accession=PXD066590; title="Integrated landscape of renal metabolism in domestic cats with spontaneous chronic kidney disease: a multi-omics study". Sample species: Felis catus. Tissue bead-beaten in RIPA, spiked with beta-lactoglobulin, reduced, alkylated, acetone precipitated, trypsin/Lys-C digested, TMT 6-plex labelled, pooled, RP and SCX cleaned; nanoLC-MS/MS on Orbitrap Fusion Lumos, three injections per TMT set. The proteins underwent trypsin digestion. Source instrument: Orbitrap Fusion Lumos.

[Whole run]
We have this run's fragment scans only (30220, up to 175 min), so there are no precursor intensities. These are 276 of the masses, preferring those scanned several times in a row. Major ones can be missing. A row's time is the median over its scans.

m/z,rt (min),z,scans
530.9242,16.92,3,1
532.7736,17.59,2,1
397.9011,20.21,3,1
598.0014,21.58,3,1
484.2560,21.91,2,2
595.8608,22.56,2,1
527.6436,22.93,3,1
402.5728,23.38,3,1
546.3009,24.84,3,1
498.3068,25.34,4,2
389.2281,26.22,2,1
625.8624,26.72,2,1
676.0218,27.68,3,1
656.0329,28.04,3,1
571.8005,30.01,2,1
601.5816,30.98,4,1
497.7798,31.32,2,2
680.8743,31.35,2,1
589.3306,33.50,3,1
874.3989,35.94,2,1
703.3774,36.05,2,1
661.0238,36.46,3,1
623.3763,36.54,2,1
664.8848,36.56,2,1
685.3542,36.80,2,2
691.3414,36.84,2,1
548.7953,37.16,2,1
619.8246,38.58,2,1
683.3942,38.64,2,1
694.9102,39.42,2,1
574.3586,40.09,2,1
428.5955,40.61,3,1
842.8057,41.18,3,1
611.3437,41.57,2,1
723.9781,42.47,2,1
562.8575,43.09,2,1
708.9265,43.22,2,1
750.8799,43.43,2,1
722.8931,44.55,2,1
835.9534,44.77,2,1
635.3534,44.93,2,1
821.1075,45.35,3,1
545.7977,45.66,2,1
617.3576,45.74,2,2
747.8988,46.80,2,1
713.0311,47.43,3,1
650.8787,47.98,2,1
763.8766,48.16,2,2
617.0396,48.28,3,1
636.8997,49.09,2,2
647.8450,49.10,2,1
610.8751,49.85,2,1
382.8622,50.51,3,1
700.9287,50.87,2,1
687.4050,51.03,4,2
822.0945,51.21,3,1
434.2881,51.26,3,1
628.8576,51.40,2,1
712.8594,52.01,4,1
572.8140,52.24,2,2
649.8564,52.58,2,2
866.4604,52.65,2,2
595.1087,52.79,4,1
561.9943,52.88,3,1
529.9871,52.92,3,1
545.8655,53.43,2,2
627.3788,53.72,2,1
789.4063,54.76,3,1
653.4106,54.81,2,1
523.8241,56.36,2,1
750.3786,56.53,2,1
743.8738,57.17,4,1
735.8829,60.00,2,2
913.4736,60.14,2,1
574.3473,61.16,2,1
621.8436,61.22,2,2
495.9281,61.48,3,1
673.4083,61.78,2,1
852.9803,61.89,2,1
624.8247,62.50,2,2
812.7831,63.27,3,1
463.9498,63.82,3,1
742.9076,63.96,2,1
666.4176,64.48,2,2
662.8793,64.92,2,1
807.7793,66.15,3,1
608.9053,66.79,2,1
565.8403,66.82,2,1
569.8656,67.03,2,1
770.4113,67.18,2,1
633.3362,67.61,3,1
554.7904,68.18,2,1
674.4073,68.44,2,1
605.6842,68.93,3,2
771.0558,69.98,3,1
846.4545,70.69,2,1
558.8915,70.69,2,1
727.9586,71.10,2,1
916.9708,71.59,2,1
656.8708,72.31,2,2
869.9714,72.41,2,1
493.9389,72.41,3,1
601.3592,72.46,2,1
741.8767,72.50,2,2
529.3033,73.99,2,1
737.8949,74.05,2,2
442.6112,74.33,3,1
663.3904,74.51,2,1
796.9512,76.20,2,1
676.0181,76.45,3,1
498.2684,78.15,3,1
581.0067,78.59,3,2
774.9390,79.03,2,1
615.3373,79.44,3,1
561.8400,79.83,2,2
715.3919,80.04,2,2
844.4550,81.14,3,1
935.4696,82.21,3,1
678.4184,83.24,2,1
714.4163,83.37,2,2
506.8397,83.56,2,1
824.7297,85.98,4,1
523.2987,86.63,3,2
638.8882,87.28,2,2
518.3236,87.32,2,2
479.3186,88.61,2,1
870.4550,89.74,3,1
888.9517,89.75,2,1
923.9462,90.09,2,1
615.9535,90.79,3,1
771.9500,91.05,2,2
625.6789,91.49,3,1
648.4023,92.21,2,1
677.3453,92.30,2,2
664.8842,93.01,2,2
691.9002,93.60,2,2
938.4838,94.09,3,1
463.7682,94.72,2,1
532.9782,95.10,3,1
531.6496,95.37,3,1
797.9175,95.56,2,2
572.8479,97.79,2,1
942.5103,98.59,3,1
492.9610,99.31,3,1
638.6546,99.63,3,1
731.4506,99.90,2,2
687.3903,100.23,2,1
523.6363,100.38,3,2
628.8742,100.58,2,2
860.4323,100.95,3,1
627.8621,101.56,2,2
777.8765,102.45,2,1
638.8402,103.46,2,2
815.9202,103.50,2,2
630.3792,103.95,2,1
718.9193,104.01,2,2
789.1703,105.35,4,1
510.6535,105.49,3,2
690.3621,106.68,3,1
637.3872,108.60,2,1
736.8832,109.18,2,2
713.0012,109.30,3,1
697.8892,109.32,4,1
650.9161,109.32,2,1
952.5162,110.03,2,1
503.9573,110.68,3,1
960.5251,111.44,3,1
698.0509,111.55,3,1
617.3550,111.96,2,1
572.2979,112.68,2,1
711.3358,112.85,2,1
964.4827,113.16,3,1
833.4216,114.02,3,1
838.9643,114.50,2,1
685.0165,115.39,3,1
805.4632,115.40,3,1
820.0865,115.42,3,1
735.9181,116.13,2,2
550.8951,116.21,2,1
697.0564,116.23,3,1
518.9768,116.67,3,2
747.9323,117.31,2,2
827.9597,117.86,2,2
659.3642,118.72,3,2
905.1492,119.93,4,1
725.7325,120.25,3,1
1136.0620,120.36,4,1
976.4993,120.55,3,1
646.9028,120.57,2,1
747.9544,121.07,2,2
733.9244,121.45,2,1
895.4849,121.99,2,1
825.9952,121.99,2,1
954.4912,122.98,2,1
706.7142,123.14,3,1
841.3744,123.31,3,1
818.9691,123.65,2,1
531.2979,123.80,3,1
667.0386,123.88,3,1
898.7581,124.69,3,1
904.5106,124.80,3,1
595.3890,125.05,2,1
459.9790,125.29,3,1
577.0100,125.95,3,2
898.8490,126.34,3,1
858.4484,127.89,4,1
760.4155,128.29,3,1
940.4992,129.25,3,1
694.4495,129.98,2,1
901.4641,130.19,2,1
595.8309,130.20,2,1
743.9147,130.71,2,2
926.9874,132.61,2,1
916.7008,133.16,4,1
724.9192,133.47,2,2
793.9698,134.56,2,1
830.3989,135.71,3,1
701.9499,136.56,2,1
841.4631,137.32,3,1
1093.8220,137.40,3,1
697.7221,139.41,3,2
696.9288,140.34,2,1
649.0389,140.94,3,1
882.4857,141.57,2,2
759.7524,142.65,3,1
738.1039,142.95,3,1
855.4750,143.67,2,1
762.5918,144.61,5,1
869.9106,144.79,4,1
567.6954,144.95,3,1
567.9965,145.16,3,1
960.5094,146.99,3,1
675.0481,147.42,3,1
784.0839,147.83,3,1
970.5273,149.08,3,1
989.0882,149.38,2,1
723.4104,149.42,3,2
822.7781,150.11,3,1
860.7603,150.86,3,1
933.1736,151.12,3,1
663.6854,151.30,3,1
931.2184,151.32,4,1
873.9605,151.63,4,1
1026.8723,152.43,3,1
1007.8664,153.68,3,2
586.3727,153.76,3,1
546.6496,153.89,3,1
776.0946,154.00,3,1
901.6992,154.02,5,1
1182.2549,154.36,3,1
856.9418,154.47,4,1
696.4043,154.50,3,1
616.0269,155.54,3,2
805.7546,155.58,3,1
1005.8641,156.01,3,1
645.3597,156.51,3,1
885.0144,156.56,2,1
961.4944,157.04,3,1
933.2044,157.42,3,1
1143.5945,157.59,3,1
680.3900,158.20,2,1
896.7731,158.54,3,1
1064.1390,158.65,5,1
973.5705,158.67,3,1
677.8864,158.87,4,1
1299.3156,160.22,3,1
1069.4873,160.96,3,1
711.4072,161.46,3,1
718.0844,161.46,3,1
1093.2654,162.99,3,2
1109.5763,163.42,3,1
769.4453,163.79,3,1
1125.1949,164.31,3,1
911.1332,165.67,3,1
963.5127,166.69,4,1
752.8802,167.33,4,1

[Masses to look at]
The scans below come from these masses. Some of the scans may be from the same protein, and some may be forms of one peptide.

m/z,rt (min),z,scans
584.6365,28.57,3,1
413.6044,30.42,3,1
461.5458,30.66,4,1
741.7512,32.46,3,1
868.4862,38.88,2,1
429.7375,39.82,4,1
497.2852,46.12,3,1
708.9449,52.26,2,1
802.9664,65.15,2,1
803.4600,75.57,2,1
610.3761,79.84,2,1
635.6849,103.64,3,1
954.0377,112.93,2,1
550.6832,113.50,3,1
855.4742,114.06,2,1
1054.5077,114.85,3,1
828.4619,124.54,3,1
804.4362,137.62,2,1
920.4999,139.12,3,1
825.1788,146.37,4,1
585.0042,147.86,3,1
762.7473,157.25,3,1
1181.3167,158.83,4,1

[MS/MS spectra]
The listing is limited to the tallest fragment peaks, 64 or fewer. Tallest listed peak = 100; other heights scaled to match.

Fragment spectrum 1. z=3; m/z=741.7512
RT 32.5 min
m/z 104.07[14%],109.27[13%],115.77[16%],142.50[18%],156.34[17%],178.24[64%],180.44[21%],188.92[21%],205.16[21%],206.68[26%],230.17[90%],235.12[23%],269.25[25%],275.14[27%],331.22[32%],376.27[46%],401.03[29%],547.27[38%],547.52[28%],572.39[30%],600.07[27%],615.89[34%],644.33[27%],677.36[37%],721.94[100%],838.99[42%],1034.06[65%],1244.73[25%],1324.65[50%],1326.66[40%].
ID: [TMT6plex]-DMAPHPDTEK[TMT6plex]APVK[TMT6plex], fairly high, 90%
Protein: Microtubule-associated protein (MAP4, A0ABI8AQJ9)
Assignments:
whole tag 230.17
y1 376.27
b3 547.27
y3 572.39
y7(2+) 615.89
b4 644.33
y9(2+) 721.94
y11(2+) 838.99

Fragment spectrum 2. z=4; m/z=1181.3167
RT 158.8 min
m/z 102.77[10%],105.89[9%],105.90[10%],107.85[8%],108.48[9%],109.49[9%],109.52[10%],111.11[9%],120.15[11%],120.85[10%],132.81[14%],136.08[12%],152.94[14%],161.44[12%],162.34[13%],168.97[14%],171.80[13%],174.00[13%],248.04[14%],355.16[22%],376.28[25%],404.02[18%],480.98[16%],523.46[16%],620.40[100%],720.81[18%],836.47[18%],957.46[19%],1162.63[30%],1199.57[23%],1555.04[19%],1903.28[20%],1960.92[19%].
ID: [TMT6plex]-MTFQGYQNIQNWPENTNFC[Carbamidomethyl]FEPEQLVNPTQTDPFK[TMT6plex] selected as M+1, low, 45%
Protein: Microtubule-associated protein (MAP4, A0ABI8AQJ9), if the peptide is right
Assignments:
imm(Y) 136.08
internal PEQ 355.16
y1 376.28
y3 620.40
y5 836.47
y8 1162.63
b8 1199.57

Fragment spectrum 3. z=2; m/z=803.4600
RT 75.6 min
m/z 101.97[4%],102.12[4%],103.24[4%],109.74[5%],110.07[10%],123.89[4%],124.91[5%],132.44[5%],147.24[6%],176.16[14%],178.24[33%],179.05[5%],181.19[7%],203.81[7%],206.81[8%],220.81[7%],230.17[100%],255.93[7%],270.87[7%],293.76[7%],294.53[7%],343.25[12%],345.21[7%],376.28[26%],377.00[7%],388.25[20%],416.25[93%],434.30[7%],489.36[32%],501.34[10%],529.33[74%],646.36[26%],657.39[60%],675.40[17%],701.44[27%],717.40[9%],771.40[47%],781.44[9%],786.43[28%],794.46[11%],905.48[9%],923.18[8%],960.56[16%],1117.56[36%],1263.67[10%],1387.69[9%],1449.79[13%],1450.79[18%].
ID: [TMT6plex]-LSTN[Deamidated]ASTPDLK[TMT6plex], high, 98%
Protein: Microtubule-associated protein (MAP4, A0ABI8AQJ9)
Assignments:
whole tag 230.17
b1 343.25
y1 376.28
y2 489.36
b4 646.36
y4 701.44
b5 717.40
prec-H2O(2+) 794.46
b7 905.48
y7 960.56
b9 1117.56
y10 1263.67

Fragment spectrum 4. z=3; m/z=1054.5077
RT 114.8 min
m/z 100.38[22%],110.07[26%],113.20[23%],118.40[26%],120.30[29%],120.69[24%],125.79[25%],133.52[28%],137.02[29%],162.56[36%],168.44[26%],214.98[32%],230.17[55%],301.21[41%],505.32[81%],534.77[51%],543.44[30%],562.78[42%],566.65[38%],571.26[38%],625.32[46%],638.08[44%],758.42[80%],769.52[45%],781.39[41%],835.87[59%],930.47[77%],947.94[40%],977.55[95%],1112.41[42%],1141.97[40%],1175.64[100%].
ID: [TMT6plex]-ATGLAN[Deamidated]GDHGMEGNDTAGSPTPFLDEK[TMT6plex], fairly high, 85%
Protein: Microtubule-associated protein (MAP4, A0ABI8AQJ9)
Assignments:
imm(H) 110.07
whole tag 230.17
b1 301.21
y2 505.32
b10(2+) 562.78
b6 758.42
b15(2+) 835.87
b8 930.47
y6 977.55
y8 1175.64

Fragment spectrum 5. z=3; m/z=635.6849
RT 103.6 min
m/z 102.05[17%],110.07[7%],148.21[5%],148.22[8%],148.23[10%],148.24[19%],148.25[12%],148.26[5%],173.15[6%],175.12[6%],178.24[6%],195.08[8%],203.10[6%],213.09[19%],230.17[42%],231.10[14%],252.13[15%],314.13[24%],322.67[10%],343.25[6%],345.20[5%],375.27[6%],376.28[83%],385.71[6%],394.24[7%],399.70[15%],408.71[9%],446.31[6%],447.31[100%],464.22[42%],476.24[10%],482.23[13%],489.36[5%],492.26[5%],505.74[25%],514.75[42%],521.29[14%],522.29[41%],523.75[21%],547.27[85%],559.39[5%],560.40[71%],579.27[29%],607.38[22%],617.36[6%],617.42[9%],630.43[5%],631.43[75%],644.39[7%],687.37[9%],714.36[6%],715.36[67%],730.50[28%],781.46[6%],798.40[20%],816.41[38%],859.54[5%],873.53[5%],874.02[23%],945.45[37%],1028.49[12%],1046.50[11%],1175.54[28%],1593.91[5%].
ID: [TMT6plex]-DMAPATETEVALAK[TMT6plex], high, 99%
Protein: Microtubule-associated protein (MAP4, A0ABI8AQJ9)
Assignments:
imm(E) 102.05
internal TE-CO 203.10
internal TE-H2O 213.09
whole tag 230.17
internal TE 231.10
b1 345.20
y1 376.28
y2 447.31
b2 476.24
b3 547.27
y3 560.40
y4 631.43
a5 687.37
b5 715.36
y5 730.50
b6-H2O 798.40
b6 816.41
y6 859.54
b7 945.45
b8-H2O 1028.49
b8 1046.50
b9 1175.54

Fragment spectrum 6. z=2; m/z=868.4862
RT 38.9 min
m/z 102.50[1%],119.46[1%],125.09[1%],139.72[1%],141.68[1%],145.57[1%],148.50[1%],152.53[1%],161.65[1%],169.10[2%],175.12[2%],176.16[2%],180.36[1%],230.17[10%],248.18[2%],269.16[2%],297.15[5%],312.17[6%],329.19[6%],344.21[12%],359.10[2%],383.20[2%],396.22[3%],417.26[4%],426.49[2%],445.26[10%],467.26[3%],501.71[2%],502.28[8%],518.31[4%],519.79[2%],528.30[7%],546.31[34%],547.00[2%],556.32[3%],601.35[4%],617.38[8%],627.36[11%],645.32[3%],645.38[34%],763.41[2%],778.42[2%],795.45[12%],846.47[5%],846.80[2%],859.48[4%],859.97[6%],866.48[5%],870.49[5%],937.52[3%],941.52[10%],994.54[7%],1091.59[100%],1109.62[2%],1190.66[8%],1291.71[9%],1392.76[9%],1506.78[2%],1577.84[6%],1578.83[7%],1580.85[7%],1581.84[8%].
ID: [TMT6plex]-NTTVPGAAPAAGVAPGR, high, 99%
Protein: Microtubule-associated protein (MAP4, A0ABI8AQJ9)
Assignments:
internal AP 169.10
y1 175.12
whole tag 230.17
internal PGAA 297.15
y3-NH3 312.17
y3 329.19
b1 344.21
y4-NH3 383.20
internal PAAGV 396.22
a2 417.26
b2 445.26
internal PAAGVA 467.26
a3 518.31
b3-H2O 528.30
b3 546.31
y6 556.32
a4 617.38
b4 645.38
y9-NH3 778.42
y9 795.45
prec-H2O(2+) 859.48
prec-NH3(2+) 859.97
y10 866.48
b7 870.49
y11 937.52
b8 941.52
y12 994.54
y13 1091.59
y14 1190.66
y15 1291.71
y16 1392.76

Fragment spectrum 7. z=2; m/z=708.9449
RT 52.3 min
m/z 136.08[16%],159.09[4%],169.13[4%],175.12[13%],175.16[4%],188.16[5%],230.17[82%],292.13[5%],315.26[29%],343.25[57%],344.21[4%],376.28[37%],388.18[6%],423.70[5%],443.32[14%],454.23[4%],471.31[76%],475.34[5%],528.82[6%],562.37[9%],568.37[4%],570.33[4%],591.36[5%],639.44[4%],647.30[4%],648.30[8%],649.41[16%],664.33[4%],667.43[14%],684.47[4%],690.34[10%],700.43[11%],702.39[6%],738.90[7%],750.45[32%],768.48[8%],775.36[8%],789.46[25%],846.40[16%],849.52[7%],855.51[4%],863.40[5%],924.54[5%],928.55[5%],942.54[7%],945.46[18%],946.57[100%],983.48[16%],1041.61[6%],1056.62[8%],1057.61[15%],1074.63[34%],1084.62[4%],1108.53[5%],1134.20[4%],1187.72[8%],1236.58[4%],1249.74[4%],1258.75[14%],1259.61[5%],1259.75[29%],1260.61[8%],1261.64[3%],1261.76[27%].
ID: [TMT6plex]-IQPVTSSVK[TMT6plex], high, 99%
Protein: NADPH--cytochrome P450 reductase (POR, A0ABI7WFQ3)
Assignments:
whole tag 230.17
a1 315.26
b1 343.25
y1 376.28
a2 443.32
b2 471.31
y2 475.34
y8-H2O(2+) 528.82
y3 562.37
a4 639.44
y4 649.41
b4 667.43
prec-NH3(2+) 700.43
y5 750.45
b5 768.48
y6 849.52
b6 855.51
b7-H2O 924.54
b7 942.54
y7 946.57
b8 1041.61
y8-H2O 1056.62
y8-NH3 1057.61
y8 1074.63

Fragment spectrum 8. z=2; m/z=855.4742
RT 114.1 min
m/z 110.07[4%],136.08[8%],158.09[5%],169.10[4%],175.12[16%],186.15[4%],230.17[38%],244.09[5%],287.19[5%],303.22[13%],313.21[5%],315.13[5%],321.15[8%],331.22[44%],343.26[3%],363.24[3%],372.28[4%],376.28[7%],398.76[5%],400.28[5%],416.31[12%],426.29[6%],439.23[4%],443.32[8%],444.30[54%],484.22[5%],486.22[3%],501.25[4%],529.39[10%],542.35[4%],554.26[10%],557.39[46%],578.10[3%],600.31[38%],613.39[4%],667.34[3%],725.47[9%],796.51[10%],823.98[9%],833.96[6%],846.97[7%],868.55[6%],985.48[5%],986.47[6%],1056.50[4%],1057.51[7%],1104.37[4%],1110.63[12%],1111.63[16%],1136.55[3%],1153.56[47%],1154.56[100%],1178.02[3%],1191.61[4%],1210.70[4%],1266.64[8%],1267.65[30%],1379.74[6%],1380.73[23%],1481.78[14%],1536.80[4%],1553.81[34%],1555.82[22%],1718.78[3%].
ID: [TMT6plex]-TILPAAAQDVYYR, high, 99%
Protein: Dolichyl-diphosphooligosaccharide--protein glycosyltransferase subunit 1 (RPN1, A0ABI7X082)
Assignments:
imm(Y) 136.08
y1-NH3 158.09
internal PA 169.10
y1 175.12
whole tag 230.17
internal QD 244.09
a1 303.22
internal AQD 315.13
y2-NH3 321.15
b1 331.22
a2 416.31
b2-H2O 426.29
internal PAAAQ 439.23
b2 444.30
y3-NH3 484.22
y3 501.25
a3 529.39
internal PAAAQD 554.26
b3 557.39
y4 600.31
b5 725.47
b6 796.51
y8 985.48
y9 1056.50
b9 1110.63
b9 13C 1111.63
y10 1153.56
y11 1266.64
y12 1379.74

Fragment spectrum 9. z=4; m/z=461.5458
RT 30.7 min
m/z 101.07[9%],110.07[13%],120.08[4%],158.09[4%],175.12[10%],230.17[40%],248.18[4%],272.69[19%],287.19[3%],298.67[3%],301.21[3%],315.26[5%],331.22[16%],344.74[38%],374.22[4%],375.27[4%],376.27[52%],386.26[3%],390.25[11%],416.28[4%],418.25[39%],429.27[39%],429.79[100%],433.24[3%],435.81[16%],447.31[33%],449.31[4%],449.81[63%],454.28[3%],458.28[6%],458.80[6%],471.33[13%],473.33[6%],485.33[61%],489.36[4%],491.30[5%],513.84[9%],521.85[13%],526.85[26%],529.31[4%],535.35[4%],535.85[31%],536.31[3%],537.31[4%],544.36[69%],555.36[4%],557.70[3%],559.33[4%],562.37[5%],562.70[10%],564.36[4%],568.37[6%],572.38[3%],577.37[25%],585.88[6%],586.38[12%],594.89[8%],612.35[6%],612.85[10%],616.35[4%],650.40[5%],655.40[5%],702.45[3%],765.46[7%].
ID: [TMT6plex]-TK[TMT6plex]PLATTQPAK[TMT6plex], high, 99%
Protein: Microtubule-associated protein (MAP4, A0ABI8AQJ9)
Assignments:
imm(Q) 101.07
whole tag 230.17
y3(2+) 272.69
b1 331.22
b2(2+) 344.74
y1 376.27
y2 447.31
b4(2+) 449.81
b5(2+) 485.33
b6-H2O(2+) 526.85
b6(2+) 535.85
y3 544.36
b7-H2O(2+) 577.37
b7(2+) 586.38
b8(2+) 650.40
y4-NH3 655.40

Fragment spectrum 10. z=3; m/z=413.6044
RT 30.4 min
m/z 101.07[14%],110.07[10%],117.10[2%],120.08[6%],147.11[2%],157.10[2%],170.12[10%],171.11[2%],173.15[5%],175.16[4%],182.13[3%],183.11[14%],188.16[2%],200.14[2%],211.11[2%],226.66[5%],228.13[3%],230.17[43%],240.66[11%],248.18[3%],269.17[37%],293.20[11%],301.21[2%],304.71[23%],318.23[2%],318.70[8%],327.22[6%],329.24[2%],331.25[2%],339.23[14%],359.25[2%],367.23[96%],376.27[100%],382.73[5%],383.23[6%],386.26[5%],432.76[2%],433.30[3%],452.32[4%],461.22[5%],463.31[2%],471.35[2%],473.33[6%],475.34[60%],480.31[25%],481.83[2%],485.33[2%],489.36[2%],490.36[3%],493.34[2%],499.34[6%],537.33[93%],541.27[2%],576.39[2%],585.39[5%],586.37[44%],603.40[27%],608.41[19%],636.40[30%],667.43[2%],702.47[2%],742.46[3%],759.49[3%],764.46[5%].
ID: [TMT6plex]-HLGVQVK[TMT6plex], high, 99%
Protein: Dolichyl-diphosphooligosaccharide--protein glycosyltransferase subunit 1 (RPN1, A0ABI7X082)
Assignments:
imm(Q) 101.07
imm(H) 110.07
internal GV 157.10
internal LG 171.11
internal VQ-CO 200.14
internal VQ 228.13
whole tag 230.17
b2(2+) 240.66
b3(2+) 269.17
b4(2+) 318.70
a1 339.23
y1-NH3 359.25
b1 367.23
y1 376.27
b5(2+) 382.73
a2 452.32
y2 475.34
b2 480.31
b3 537.33
y3-H2O 585.39
y3-NH3 586.37
y3 603.40
a4 608.41
b4 636.40
y4 702.47
y5-NH3 742.46
y5 759.49
b5 764.46

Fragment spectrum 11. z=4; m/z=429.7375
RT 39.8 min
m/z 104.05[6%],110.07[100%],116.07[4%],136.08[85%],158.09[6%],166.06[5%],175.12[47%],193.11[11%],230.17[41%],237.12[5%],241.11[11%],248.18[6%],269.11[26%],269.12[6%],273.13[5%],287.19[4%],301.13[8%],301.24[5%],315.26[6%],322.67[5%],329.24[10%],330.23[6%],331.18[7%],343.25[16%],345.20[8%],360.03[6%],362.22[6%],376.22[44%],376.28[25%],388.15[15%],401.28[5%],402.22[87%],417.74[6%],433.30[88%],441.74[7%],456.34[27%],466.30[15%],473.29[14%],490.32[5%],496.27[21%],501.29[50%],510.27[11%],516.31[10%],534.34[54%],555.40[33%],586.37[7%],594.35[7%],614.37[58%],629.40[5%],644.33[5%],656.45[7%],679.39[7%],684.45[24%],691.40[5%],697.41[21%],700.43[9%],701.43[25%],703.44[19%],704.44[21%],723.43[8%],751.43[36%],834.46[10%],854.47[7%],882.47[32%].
ID: [TMT6plex]-GDVLHMHYTGK[TMT6plex], high, 99%
Protein: peptidylprolyl isomerase (FKBP2, A0ABI8ANC4)
Assignments:
imm(M) 104.05
imm(H) 110.07
imm(Y) 136.08
whole tag 230.17
internal HM-CO 241.11
internal HM 269.11
internal HY-CO 273.13
b1 287.19
internal HY 301.13
b5(2+) 376.22
y1 376.28
b2 402.22
y5(2+) 417.74
y2 433.30
b6(2+) 441.74
a3 473.29
b3 501.29
b7(2+) 510.27
y3 534.34
a4 586.37
b4 614.37
y4-H2O 679.39
y4 697.41
a5 723.43
b5 751.43
y5 834.46
a6 854.47
b6 882.47

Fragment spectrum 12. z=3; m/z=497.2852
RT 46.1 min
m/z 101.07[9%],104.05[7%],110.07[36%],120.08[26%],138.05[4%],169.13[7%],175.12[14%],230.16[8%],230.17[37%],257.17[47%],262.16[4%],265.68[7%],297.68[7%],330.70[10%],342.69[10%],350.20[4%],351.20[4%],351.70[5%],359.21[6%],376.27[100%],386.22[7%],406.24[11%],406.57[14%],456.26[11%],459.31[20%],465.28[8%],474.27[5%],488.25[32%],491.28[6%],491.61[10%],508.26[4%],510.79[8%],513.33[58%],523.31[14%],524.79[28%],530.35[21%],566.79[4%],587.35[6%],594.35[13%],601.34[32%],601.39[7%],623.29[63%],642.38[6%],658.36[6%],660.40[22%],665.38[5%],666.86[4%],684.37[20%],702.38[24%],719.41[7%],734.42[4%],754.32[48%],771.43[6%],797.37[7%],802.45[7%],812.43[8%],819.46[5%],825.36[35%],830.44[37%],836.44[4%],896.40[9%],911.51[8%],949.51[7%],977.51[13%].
ID: [TMT6plex]-EELTQFHK[TMT6plex], high, 99%
Protein: NADPH--cytochrome P450 reductase (POR, A0ABI7WFQ3)
Assignments:
imm(Q) 101.07
imm(H) 110.07
imm(F) 120.08
whole tag 230.17
y2(2+) 257.17
y3(2+) 330.70
b1 359.21
y1 376.27
y4-NH3(2+) 386.22
b2 488.25
prec-H2O(3+) 491.28
prec-NH3(3+) 491.61
y2 513.33
b3 601.34
y3 660.40
b4-H2O 684.37
b4 702.38
y4-NH3 771.43
a5 802.45
b5-H2O 812.43
b5 830.44
a6 949.51
b6 977.51

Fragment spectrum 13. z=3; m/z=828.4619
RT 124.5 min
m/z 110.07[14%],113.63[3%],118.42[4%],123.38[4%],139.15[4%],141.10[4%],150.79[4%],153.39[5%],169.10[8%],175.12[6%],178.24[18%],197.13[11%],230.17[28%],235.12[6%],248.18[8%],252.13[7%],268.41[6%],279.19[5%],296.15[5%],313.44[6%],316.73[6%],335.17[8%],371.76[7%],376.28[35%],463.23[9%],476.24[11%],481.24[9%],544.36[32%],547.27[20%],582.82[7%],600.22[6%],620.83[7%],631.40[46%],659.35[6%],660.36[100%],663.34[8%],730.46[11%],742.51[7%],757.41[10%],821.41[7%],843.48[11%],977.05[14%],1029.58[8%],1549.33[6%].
ID: [TMT6plex]-DMALPPGTQVTLANNVSPAK[TMT6plex] selected as M+1, fairly high, 90%
Protein: Microtubule-associated protein (MAP4, A0ABI8AQJ9)
Assignments:
internal PA-CO 141.10
internal PA 169.10
whole tag 230.17
internal PPG 252.13
y1 376.28
b2 476.24
internal PPGTQ 481.24
y3 544.36
b3 547.27
y4 631.40
b4 660.36
y5 730.46
b5 757.41

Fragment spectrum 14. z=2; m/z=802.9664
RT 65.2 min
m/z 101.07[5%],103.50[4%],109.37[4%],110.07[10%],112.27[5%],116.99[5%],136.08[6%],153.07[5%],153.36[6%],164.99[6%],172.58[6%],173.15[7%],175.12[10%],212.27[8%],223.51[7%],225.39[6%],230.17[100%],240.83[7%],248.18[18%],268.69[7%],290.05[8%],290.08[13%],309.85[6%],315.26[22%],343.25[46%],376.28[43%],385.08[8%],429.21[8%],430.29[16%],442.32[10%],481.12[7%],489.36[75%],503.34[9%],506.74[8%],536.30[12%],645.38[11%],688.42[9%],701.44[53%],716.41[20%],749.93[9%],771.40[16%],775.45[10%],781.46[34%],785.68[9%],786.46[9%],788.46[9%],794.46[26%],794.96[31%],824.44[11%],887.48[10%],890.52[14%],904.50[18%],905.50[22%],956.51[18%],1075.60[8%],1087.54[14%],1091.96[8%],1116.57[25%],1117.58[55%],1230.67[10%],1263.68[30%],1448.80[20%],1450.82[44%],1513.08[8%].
Compared with scan 3, the neutral mass is about 0.99 Da lighter. The peaks in common include that scan's b1, y1, y2 and y4. Shifted by that mass: that scan's b4 to 645.38, b5 to 716.41, b7 to 904.50, b9 to 1116.57.
ID: [TMT6plex]-LSTNASTPDLK[TMT6plex], high, 99%
Protein: Microtubule-associated protein (MAP4, A0ABI8AQJ9)
Assignments:
whole tag 230.17
a1 315.26
b1 343.25
y1 376.28
b2 430.29
y2 489.36
a3 503.34
b4 645.38
a5 688.42
y4 701.44
b5 716.41
b7-NH3 887.48
b7 904.50
b9 1116.57

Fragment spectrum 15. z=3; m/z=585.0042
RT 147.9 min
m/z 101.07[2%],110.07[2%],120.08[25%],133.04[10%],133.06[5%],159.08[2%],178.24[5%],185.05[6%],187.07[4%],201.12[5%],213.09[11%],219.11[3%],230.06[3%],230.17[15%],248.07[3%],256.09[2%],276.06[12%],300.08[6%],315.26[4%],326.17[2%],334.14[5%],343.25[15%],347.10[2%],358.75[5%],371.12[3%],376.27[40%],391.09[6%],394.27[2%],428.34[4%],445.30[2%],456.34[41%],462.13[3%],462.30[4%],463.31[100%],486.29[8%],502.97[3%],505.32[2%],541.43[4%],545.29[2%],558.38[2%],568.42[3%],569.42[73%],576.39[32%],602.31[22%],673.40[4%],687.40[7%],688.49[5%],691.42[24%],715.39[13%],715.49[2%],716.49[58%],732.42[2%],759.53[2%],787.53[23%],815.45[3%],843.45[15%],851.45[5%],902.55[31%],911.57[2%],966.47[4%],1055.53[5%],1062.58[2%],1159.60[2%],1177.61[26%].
ID: [TMT6plex]-LIIFADC[Carbamidomethyl]DLSK[TMT6plex], high, 99%
Protein: 10-formyltetrahydrofolate dehydrogenase (ALDH1L1, A0ABI7XFW3)
Assignments:
imm(F) 120.08
imm(C(cam)) 133.04
internal AD-CO 159.08
internal AD 187.07
internal LS 201.12
internal FA 219.11
whole tag 230.17
internal DC[Carbamidomethyl]-CO 248.07
internal DC[Carbamidomethyl] 276.06
a1 315.26
internal FAD 334.14
b1 343.25
internal ADC[Carbamidomethyl] 347.10
y1 376.27
internal DC[Carbamidomethyl]D 391.09
a2 428.34
y2-H2O 445.30
b2 456.34
internal ADC[Carbamidomethyl]D 462.13
y2 463.31
a3 541.43
y3-H2O 558.38
b3 569.42
y3 576.39
y4-H2O 673.40
a4 688.49
y4 691.42
b4 716.49
a5 759.53
b5 787.53
y5 851.45
b6 902.55
y6 966.47
b7 1062.58
b8-H2O 1159.60
b8 1177.61

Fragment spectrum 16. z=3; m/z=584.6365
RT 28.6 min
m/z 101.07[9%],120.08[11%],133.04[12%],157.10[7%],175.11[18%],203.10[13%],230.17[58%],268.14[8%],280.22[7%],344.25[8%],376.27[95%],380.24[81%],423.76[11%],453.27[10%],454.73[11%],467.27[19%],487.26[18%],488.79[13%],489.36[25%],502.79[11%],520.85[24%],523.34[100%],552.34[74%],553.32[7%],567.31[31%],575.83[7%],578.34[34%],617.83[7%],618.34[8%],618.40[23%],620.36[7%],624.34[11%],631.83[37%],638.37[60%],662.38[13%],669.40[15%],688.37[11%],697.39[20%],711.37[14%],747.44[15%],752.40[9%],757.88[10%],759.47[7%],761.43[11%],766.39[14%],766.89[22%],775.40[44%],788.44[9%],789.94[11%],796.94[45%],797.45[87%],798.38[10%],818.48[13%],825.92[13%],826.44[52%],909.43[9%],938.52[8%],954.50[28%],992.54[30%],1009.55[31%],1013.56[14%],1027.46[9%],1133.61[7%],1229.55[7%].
ID: TTQRPLEQC[Carbamidomethyl]DFK[TMT6plex], high, 99%
Protein: Cathelicidin antimicrobial peptide C-terminal domain-containing protein (CAMP, A0ABI8AQL2)
Assignments:
imm(Q) 101.07
imm(F) 120.08
imm(C(cam)) 133.04
a2 175.11
b2 203.10
whole tag 230.17
y1 376.27
y5-H2O(2+) 454.73
b4 487.26
y2 523.34
y3-H2O 620.36
y3 638.37
a6 669.40
b6 697.39
y9(2+) 711.37
y10-H2O(2+) 766.39
y10-NH3(2+) 766.89
y10(2+) 775.40
y11(2+) 825.92
b7 826.44
y5-NH3 909.43
b8 954.50
b10 1229.55

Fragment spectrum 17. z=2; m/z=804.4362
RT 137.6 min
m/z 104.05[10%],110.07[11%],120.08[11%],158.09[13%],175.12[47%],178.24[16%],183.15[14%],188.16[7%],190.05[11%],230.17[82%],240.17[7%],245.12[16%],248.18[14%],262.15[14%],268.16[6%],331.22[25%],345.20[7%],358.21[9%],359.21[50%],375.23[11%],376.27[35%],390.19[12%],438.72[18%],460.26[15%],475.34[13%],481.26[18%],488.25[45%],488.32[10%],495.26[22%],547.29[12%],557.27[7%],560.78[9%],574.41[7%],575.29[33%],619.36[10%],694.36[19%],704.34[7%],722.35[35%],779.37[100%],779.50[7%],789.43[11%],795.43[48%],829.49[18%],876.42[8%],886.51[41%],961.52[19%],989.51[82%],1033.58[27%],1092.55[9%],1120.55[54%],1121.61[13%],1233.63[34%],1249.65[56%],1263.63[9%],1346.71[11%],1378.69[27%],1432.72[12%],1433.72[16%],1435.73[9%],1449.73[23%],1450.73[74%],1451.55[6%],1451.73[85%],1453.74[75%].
ID: [TMT6plex]-EESFGPIMIISR, high, 99%
Protein: 10-formyltetrahydrofolate dehydrogenase (ALDH1L1, A0ABI7XFW3)
Assignments:
imm(M) 104.05
imm(F) 120.08
y1-NH3 158.09
y1 175.12
whole tag 230.17
y2-NH3 245.12
y2 262.15
internal GPI 268.16
a1 331.22
y3-NH3 358.21
b1 359.21
y3 375.23
a2 460.26
b2 488.25
y4 488.32
a3 547.29
b3-H2O 557.27
b3 575.29
y5 619.36
a4 694.36
b4-H2O 704.34
b4 722.35
b5 779.37
prec-H2O(2+) 795.43
y7 829.49
b6 876.42
y8 886.51
a7 961.52
b7 989.51
y9 1033.58
a8 1092.55
b8 1120.55
b9 1233.63
y11 1249.65
b10 1346.71

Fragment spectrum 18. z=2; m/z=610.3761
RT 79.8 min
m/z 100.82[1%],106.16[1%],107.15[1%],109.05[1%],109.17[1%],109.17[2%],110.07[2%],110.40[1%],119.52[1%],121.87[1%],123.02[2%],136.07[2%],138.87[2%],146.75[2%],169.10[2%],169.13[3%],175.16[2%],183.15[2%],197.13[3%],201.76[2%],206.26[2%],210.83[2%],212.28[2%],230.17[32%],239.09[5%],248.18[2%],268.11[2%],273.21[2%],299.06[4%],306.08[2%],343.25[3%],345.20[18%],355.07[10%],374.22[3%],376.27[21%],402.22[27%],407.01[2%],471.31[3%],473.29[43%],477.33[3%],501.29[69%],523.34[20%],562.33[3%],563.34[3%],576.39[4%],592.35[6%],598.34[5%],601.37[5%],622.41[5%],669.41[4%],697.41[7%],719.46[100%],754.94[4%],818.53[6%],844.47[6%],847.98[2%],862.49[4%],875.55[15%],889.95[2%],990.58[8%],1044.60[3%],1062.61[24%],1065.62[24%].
ID: [TMT6plex]-DGVPVFK[TMT6plex], high, 99%
Protein: 10-formyltetrahydrofolate dehydrogenase (ALDH1L1, A0ABI7XFW3)
Assignments:
internal VP-CO 169.13
internal VP 197.13
whole tag 230.17
b1 345.20
a2 374.22
y1 376.27
b2 402.22
a3 473.29
b3 501.29
y2 523.34
b4 598.34
prec-H2O(2+) 601.37
y3 622.41
a5 669.41
b5 697.41
y4 719.46
y5 818.53
b6 844.47
y6 875.55

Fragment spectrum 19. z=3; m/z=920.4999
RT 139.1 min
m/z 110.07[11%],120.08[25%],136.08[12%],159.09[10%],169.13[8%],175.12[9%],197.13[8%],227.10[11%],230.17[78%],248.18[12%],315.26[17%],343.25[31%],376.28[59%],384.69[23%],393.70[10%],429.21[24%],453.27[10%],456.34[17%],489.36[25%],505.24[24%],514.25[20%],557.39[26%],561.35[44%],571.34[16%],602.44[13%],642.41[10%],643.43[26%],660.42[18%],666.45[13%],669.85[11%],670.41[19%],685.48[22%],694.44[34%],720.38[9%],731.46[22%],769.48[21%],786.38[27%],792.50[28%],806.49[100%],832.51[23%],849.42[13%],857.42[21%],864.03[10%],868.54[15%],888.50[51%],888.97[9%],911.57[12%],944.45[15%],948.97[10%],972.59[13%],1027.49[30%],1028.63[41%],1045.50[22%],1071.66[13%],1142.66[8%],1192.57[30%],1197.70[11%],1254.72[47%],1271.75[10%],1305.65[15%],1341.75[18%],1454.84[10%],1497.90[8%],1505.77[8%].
ID: [TMT6plex]-DEGPSAASTFIISPEPVTAVGQK[TMT6plex], high, 99%
Protein: Microtubule-associated protein (MAP4, A0ABI8AQJ9)
Assignments:
imm(F) 120.08
whole tag 230.17
y1 376.28
y3 561.35
y4-H2O 642.41
y4 660.42
y5 731.46
b6 786.38
y6 832.51
b7 857.42
b8 944.45
b9-H2O 1027.49
y8 1028.63
b9 1045.50
b10 1192.57
y10 1254.72
b11 1305.65
y11 1341.75
y12 1454.84
b13 1505.77

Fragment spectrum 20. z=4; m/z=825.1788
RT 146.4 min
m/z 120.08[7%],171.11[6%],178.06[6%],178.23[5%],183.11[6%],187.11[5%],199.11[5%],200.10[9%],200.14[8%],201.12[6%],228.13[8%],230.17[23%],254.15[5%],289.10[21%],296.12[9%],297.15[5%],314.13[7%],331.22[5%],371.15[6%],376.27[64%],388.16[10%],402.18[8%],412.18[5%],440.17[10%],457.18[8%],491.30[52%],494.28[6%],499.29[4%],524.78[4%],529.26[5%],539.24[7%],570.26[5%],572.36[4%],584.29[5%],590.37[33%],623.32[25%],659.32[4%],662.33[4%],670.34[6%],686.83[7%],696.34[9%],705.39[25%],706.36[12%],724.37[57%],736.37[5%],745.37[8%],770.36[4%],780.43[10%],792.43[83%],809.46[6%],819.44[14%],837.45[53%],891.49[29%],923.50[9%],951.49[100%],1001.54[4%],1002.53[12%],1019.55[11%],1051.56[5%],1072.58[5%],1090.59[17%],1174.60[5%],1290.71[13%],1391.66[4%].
ID: [TMT6plex]-TYETINPTDGSVIC[Carbamidomethyl]QVSLAQVSDVDK[TMT6plex], high, 99%
Protein: 10-formyltetrahydrofolate dehydrogenase (ALDH1L1, A0ABI7XFW3)
Assignments:
internal PT-CO 171.11
internal SL-H2O 183.11
internal SV 187.11
internal PT 199.11
internal AQ 200.10
internal IN-CO 200.14
internal SL 201.12
internal IN 228.13
whole tag 230.17
internal C[Carbamidomethyl]Q 289.10
internal PTD-H2O 296.12
internal PTD 314.13
b1 331.22
internal PTDG 371.15
y1 376.27
internal C[Carbamidomethyl]QV 388.16
internal IC[Carbamidomethyl]Q 402.18
y2 491.30
b2 494.28
y3-H2O 572.36
y3 590.37
b3 623.32
y4 705.39
b4-H2O 706.36
b4 724.37
y5 792.43
a5 809.46
b5-H2O 819.44
b5 837.45
y6 891.49
a6 923.50
b6 951.49
y7-H2O 1001.54
y7-NH3 1002.53
y7 1019.55
y8-H2O 1072.58
y8 1090.59
y10 1290.71

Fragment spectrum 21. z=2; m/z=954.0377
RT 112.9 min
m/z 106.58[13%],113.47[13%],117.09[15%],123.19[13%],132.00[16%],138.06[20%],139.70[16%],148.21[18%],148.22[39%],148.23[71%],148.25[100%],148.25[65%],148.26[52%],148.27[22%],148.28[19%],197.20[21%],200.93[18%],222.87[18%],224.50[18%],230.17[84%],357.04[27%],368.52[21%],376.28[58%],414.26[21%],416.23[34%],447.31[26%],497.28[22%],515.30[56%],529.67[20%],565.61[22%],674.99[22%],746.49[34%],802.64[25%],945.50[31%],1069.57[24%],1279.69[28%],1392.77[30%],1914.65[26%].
ID: [TMT6plex]-DAVLSTETDVSLAK[TMT6plex], high, 99%
Protein: Microtubule-associated protein (MAP4, A0ABI8AQJ9)
Assignments:
whole tag 230.17
y1 376.28
b2 416.23
y2 447.31
b3 515.30
y5 746.49
b7 945.50
y10 1279.69
y11 1392.77

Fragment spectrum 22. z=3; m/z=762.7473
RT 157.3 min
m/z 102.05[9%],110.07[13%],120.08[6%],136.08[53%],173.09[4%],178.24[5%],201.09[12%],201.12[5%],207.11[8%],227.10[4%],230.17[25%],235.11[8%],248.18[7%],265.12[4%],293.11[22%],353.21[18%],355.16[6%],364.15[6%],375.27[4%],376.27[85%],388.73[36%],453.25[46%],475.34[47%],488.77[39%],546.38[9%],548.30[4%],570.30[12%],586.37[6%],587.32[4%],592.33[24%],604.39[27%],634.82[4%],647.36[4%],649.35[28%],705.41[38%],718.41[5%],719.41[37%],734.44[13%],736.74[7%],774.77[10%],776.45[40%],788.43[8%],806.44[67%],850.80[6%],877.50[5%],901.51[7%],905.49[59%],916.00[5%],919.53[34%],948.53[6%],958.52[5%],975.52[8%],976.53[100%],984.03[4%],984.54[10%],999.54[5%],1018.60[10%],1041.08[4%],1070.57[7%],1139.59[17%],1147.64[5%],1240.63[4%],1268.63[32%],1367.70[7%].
ID: [TMT6plex]-FSQLAEAYEVLSDEVK[TMT6plex], high, 99%
Protein: DnaJ heat shock protein family (Hsp40) member A3 (DNAJA3, A0ABI7WH61)
Assignments:
imm(E) 102.05
imm(F) 120.08
imm(Y) 136.08
internal AE-CO 173.09
internal AE 201.09
internal LS 201.12
internal AY-CO 207.11
whole tag 230.17
internal AY 235.11
internal YE-CO 265.12
internal YE 293.11
internal EAY 364.15
y1 376.27
y2 475.34
y3-H2O 586.37
b3 592.33
y3 604.39
b4 705.41
y4 719.41
b5 776.45
y5-H2O 788.43
y5 806.44
a6 877.50
y6-H2O 901.51
b6 905.49
y6 919.53
a7 948.53
b7-H2O 958.52
b7 976.53
y7 1018.60
b8 1139.59
y8 1147.64
a9 1240.63
b9 1268.63
b10 1367.70

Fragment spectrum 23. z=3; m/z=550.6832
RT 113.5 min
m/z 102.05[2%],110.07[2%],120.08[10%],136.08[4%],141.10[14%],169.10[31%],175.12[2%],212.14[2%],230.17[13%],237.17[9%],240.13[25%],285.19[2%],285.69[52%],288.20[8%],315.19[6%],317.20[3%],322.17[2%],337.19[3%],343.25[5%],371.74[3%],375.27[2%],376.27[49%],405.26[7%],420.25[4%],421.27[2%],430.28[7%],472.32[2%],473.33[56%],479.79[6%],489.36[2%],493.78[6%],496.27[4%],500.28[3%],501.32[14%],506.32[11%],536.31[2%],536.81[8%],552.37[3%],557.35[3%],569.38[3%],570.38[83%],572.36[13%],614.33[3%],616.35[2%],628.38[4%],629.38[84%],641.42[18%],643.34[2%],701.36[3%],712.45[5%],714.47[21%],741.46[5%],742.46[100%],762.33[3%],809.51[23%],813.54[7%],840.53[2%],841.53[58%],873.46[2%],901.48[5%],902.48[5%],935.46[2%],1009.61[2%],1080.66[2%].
ID: [TMT6plex]-SLAAGLVPAAPPK[TMT6plex], high, 99%
Protein: Microtubule-associated protein (MAP4, A0ABI8AQJ9)
Assignments:
internal PA-CO 141.10
internal PA 169.10
whole tag 230.17
y2(2+) 237.17
internal PAA 240.13
y3(2+) 285.69
b1 317.20
internal PAAP 337.19
y1 376.27
y6(2+) 405.26
b2 430.28
y2 473.33
b3 501.32
y3-H2O 552.37
y3 570.38
b4 572.36
b5 629.38
y4 641.42
y5 712.45
a6 714.47
b6 742.46
y6 809.51
a7 813.54
b7 841.53
b9 1009.61
b10 1080.66

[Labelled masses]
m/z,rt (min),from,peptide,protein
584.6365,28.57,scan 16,TTQRPLEQC[Carbamidomethyl]DFK[TMT6plex],CAMP
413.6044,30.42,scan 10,[TMT6plex]-HLGVQVK[TMT6plex],RPN1
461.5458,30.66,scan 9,[TMT6plex]-TK[TMT6plex]PLATTQPAK[TMT6plex],MAP4
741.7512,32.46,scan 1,[TMT6plex]-DMAPHPDTEK[TMT6plex]APVK[TMT6plex],MAP4
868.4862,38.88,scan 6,[TMT6plex]-NTTVPGAAPAAGVAPGR,MAP4
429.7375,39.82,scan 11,[TMT6plex]-GDVLHMHYTGK[TMT6plex],FKBP2
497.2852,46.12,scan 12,[TMT6plex]-EELTQFHK[TMT6plex],POR
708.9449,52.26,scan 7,[TMT6plex]-IQPVTSSVK[TMT6plex],POR
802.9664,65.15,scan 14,[TMT6plex]-LSTNASTPDLK[TMT6plex],MAP4
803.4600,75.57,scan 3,[TMT6plex]-LSTN[Deamidated]ASTPDLK[TMT6plex],MAP4
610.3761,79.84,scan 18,[TMT6plex]-DGVPVFK[TMT6plex],ALDH1L1
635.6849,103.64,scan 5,[TMT6plex]-DMAPATETEVALAK[TMT6plex],MAP4
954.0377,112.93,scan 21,[TMT6plex]-DAVLSTETDVSLAK[TMT6plex],MAP4
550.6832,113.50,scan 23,[TMT6plex]-SLAAGLVPAAPPK[TMT6plex],MAP4
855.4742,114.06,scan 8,[TMT6plex]-TILPAAAQDVYYR,RPN1
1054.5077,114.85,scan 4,[TMT6plex]-ATGLAN[Deamidated]GDHGMEGNDTAGSPTPFLDEK[TMT6plex],MAP4
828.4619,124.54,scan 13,[TMT6plex]-DMALPPGTQVTLANNVSPAK[TMT6plex] selected as M+1,MAP4
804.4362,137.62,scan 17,[TMT6plex]-EESFGPIMIISR,ALDH1L1
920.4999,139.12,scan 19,[TMT6plex]-DEGPSAASTFIISPEPVTAVGQK[TMT6plex],MAP4
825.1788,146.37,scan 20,[TMT6plex]-TYETINPTDGSVIC[Carbamidomethyl]QVSLAQVSDVDK[TMT6plex],ALDH1L1
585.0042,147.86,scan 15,[TMT6plex]-LIIFADC[Carbamidomethyl]DLSK[TMT6plex],ALDH1L1
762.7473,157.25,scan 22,[TMT6plex]-FSQLAEAYEVLSDEVK[TMT6plex],DNAJA3
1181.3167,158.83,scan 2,[TMT6plex]-MTFQGYQNIQNWPENTNFC[Carbamidomethyl]FEPEQLVNPTQTDPFK[TMT6plex] selected as M+1 (only a guess),"MAP4, if the peptide is right"

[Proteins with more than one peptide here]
- Scans 1, 3, 4, 5, 6, 9, 13, 14, 19, 21 and 23: 10 peptides of Microtubule-associated protein (MAP4, A0ABI8AQJ9). These scans cover residues 81-107, 266-279, 322-335, 454-467, 538-557, 595-617, 1808-1818, 1849-1861, 1979-1995 and 2030-2040 of its 2258 residues. Scan 2 may belong here too.
- Scans 7 and 12: 2 peptides of NADPH--cytochrome P450 reductase (POR, A0ABI7WFQ3). These scans cover residues 124-132 and 644-651 of its 745 residues.
- Scans 8 and 10: 2 peptides of Dolichyl-diphosphooligosaccharide--protein glycosyltransferase subunit 1 (RPN1, A0ABI7X082). These scans cover residues 83-89 and 282-294 of its 607 residues.
- Scans 15, 17, 18 and 20: 4 peptides of 10-formyltetrahydrofolate dehydrogenase (ALDH1L1, A0ABI7XFW3). These scans cover residues 49-55, 438-463, 680-690 and 803-814 of its 902 residues.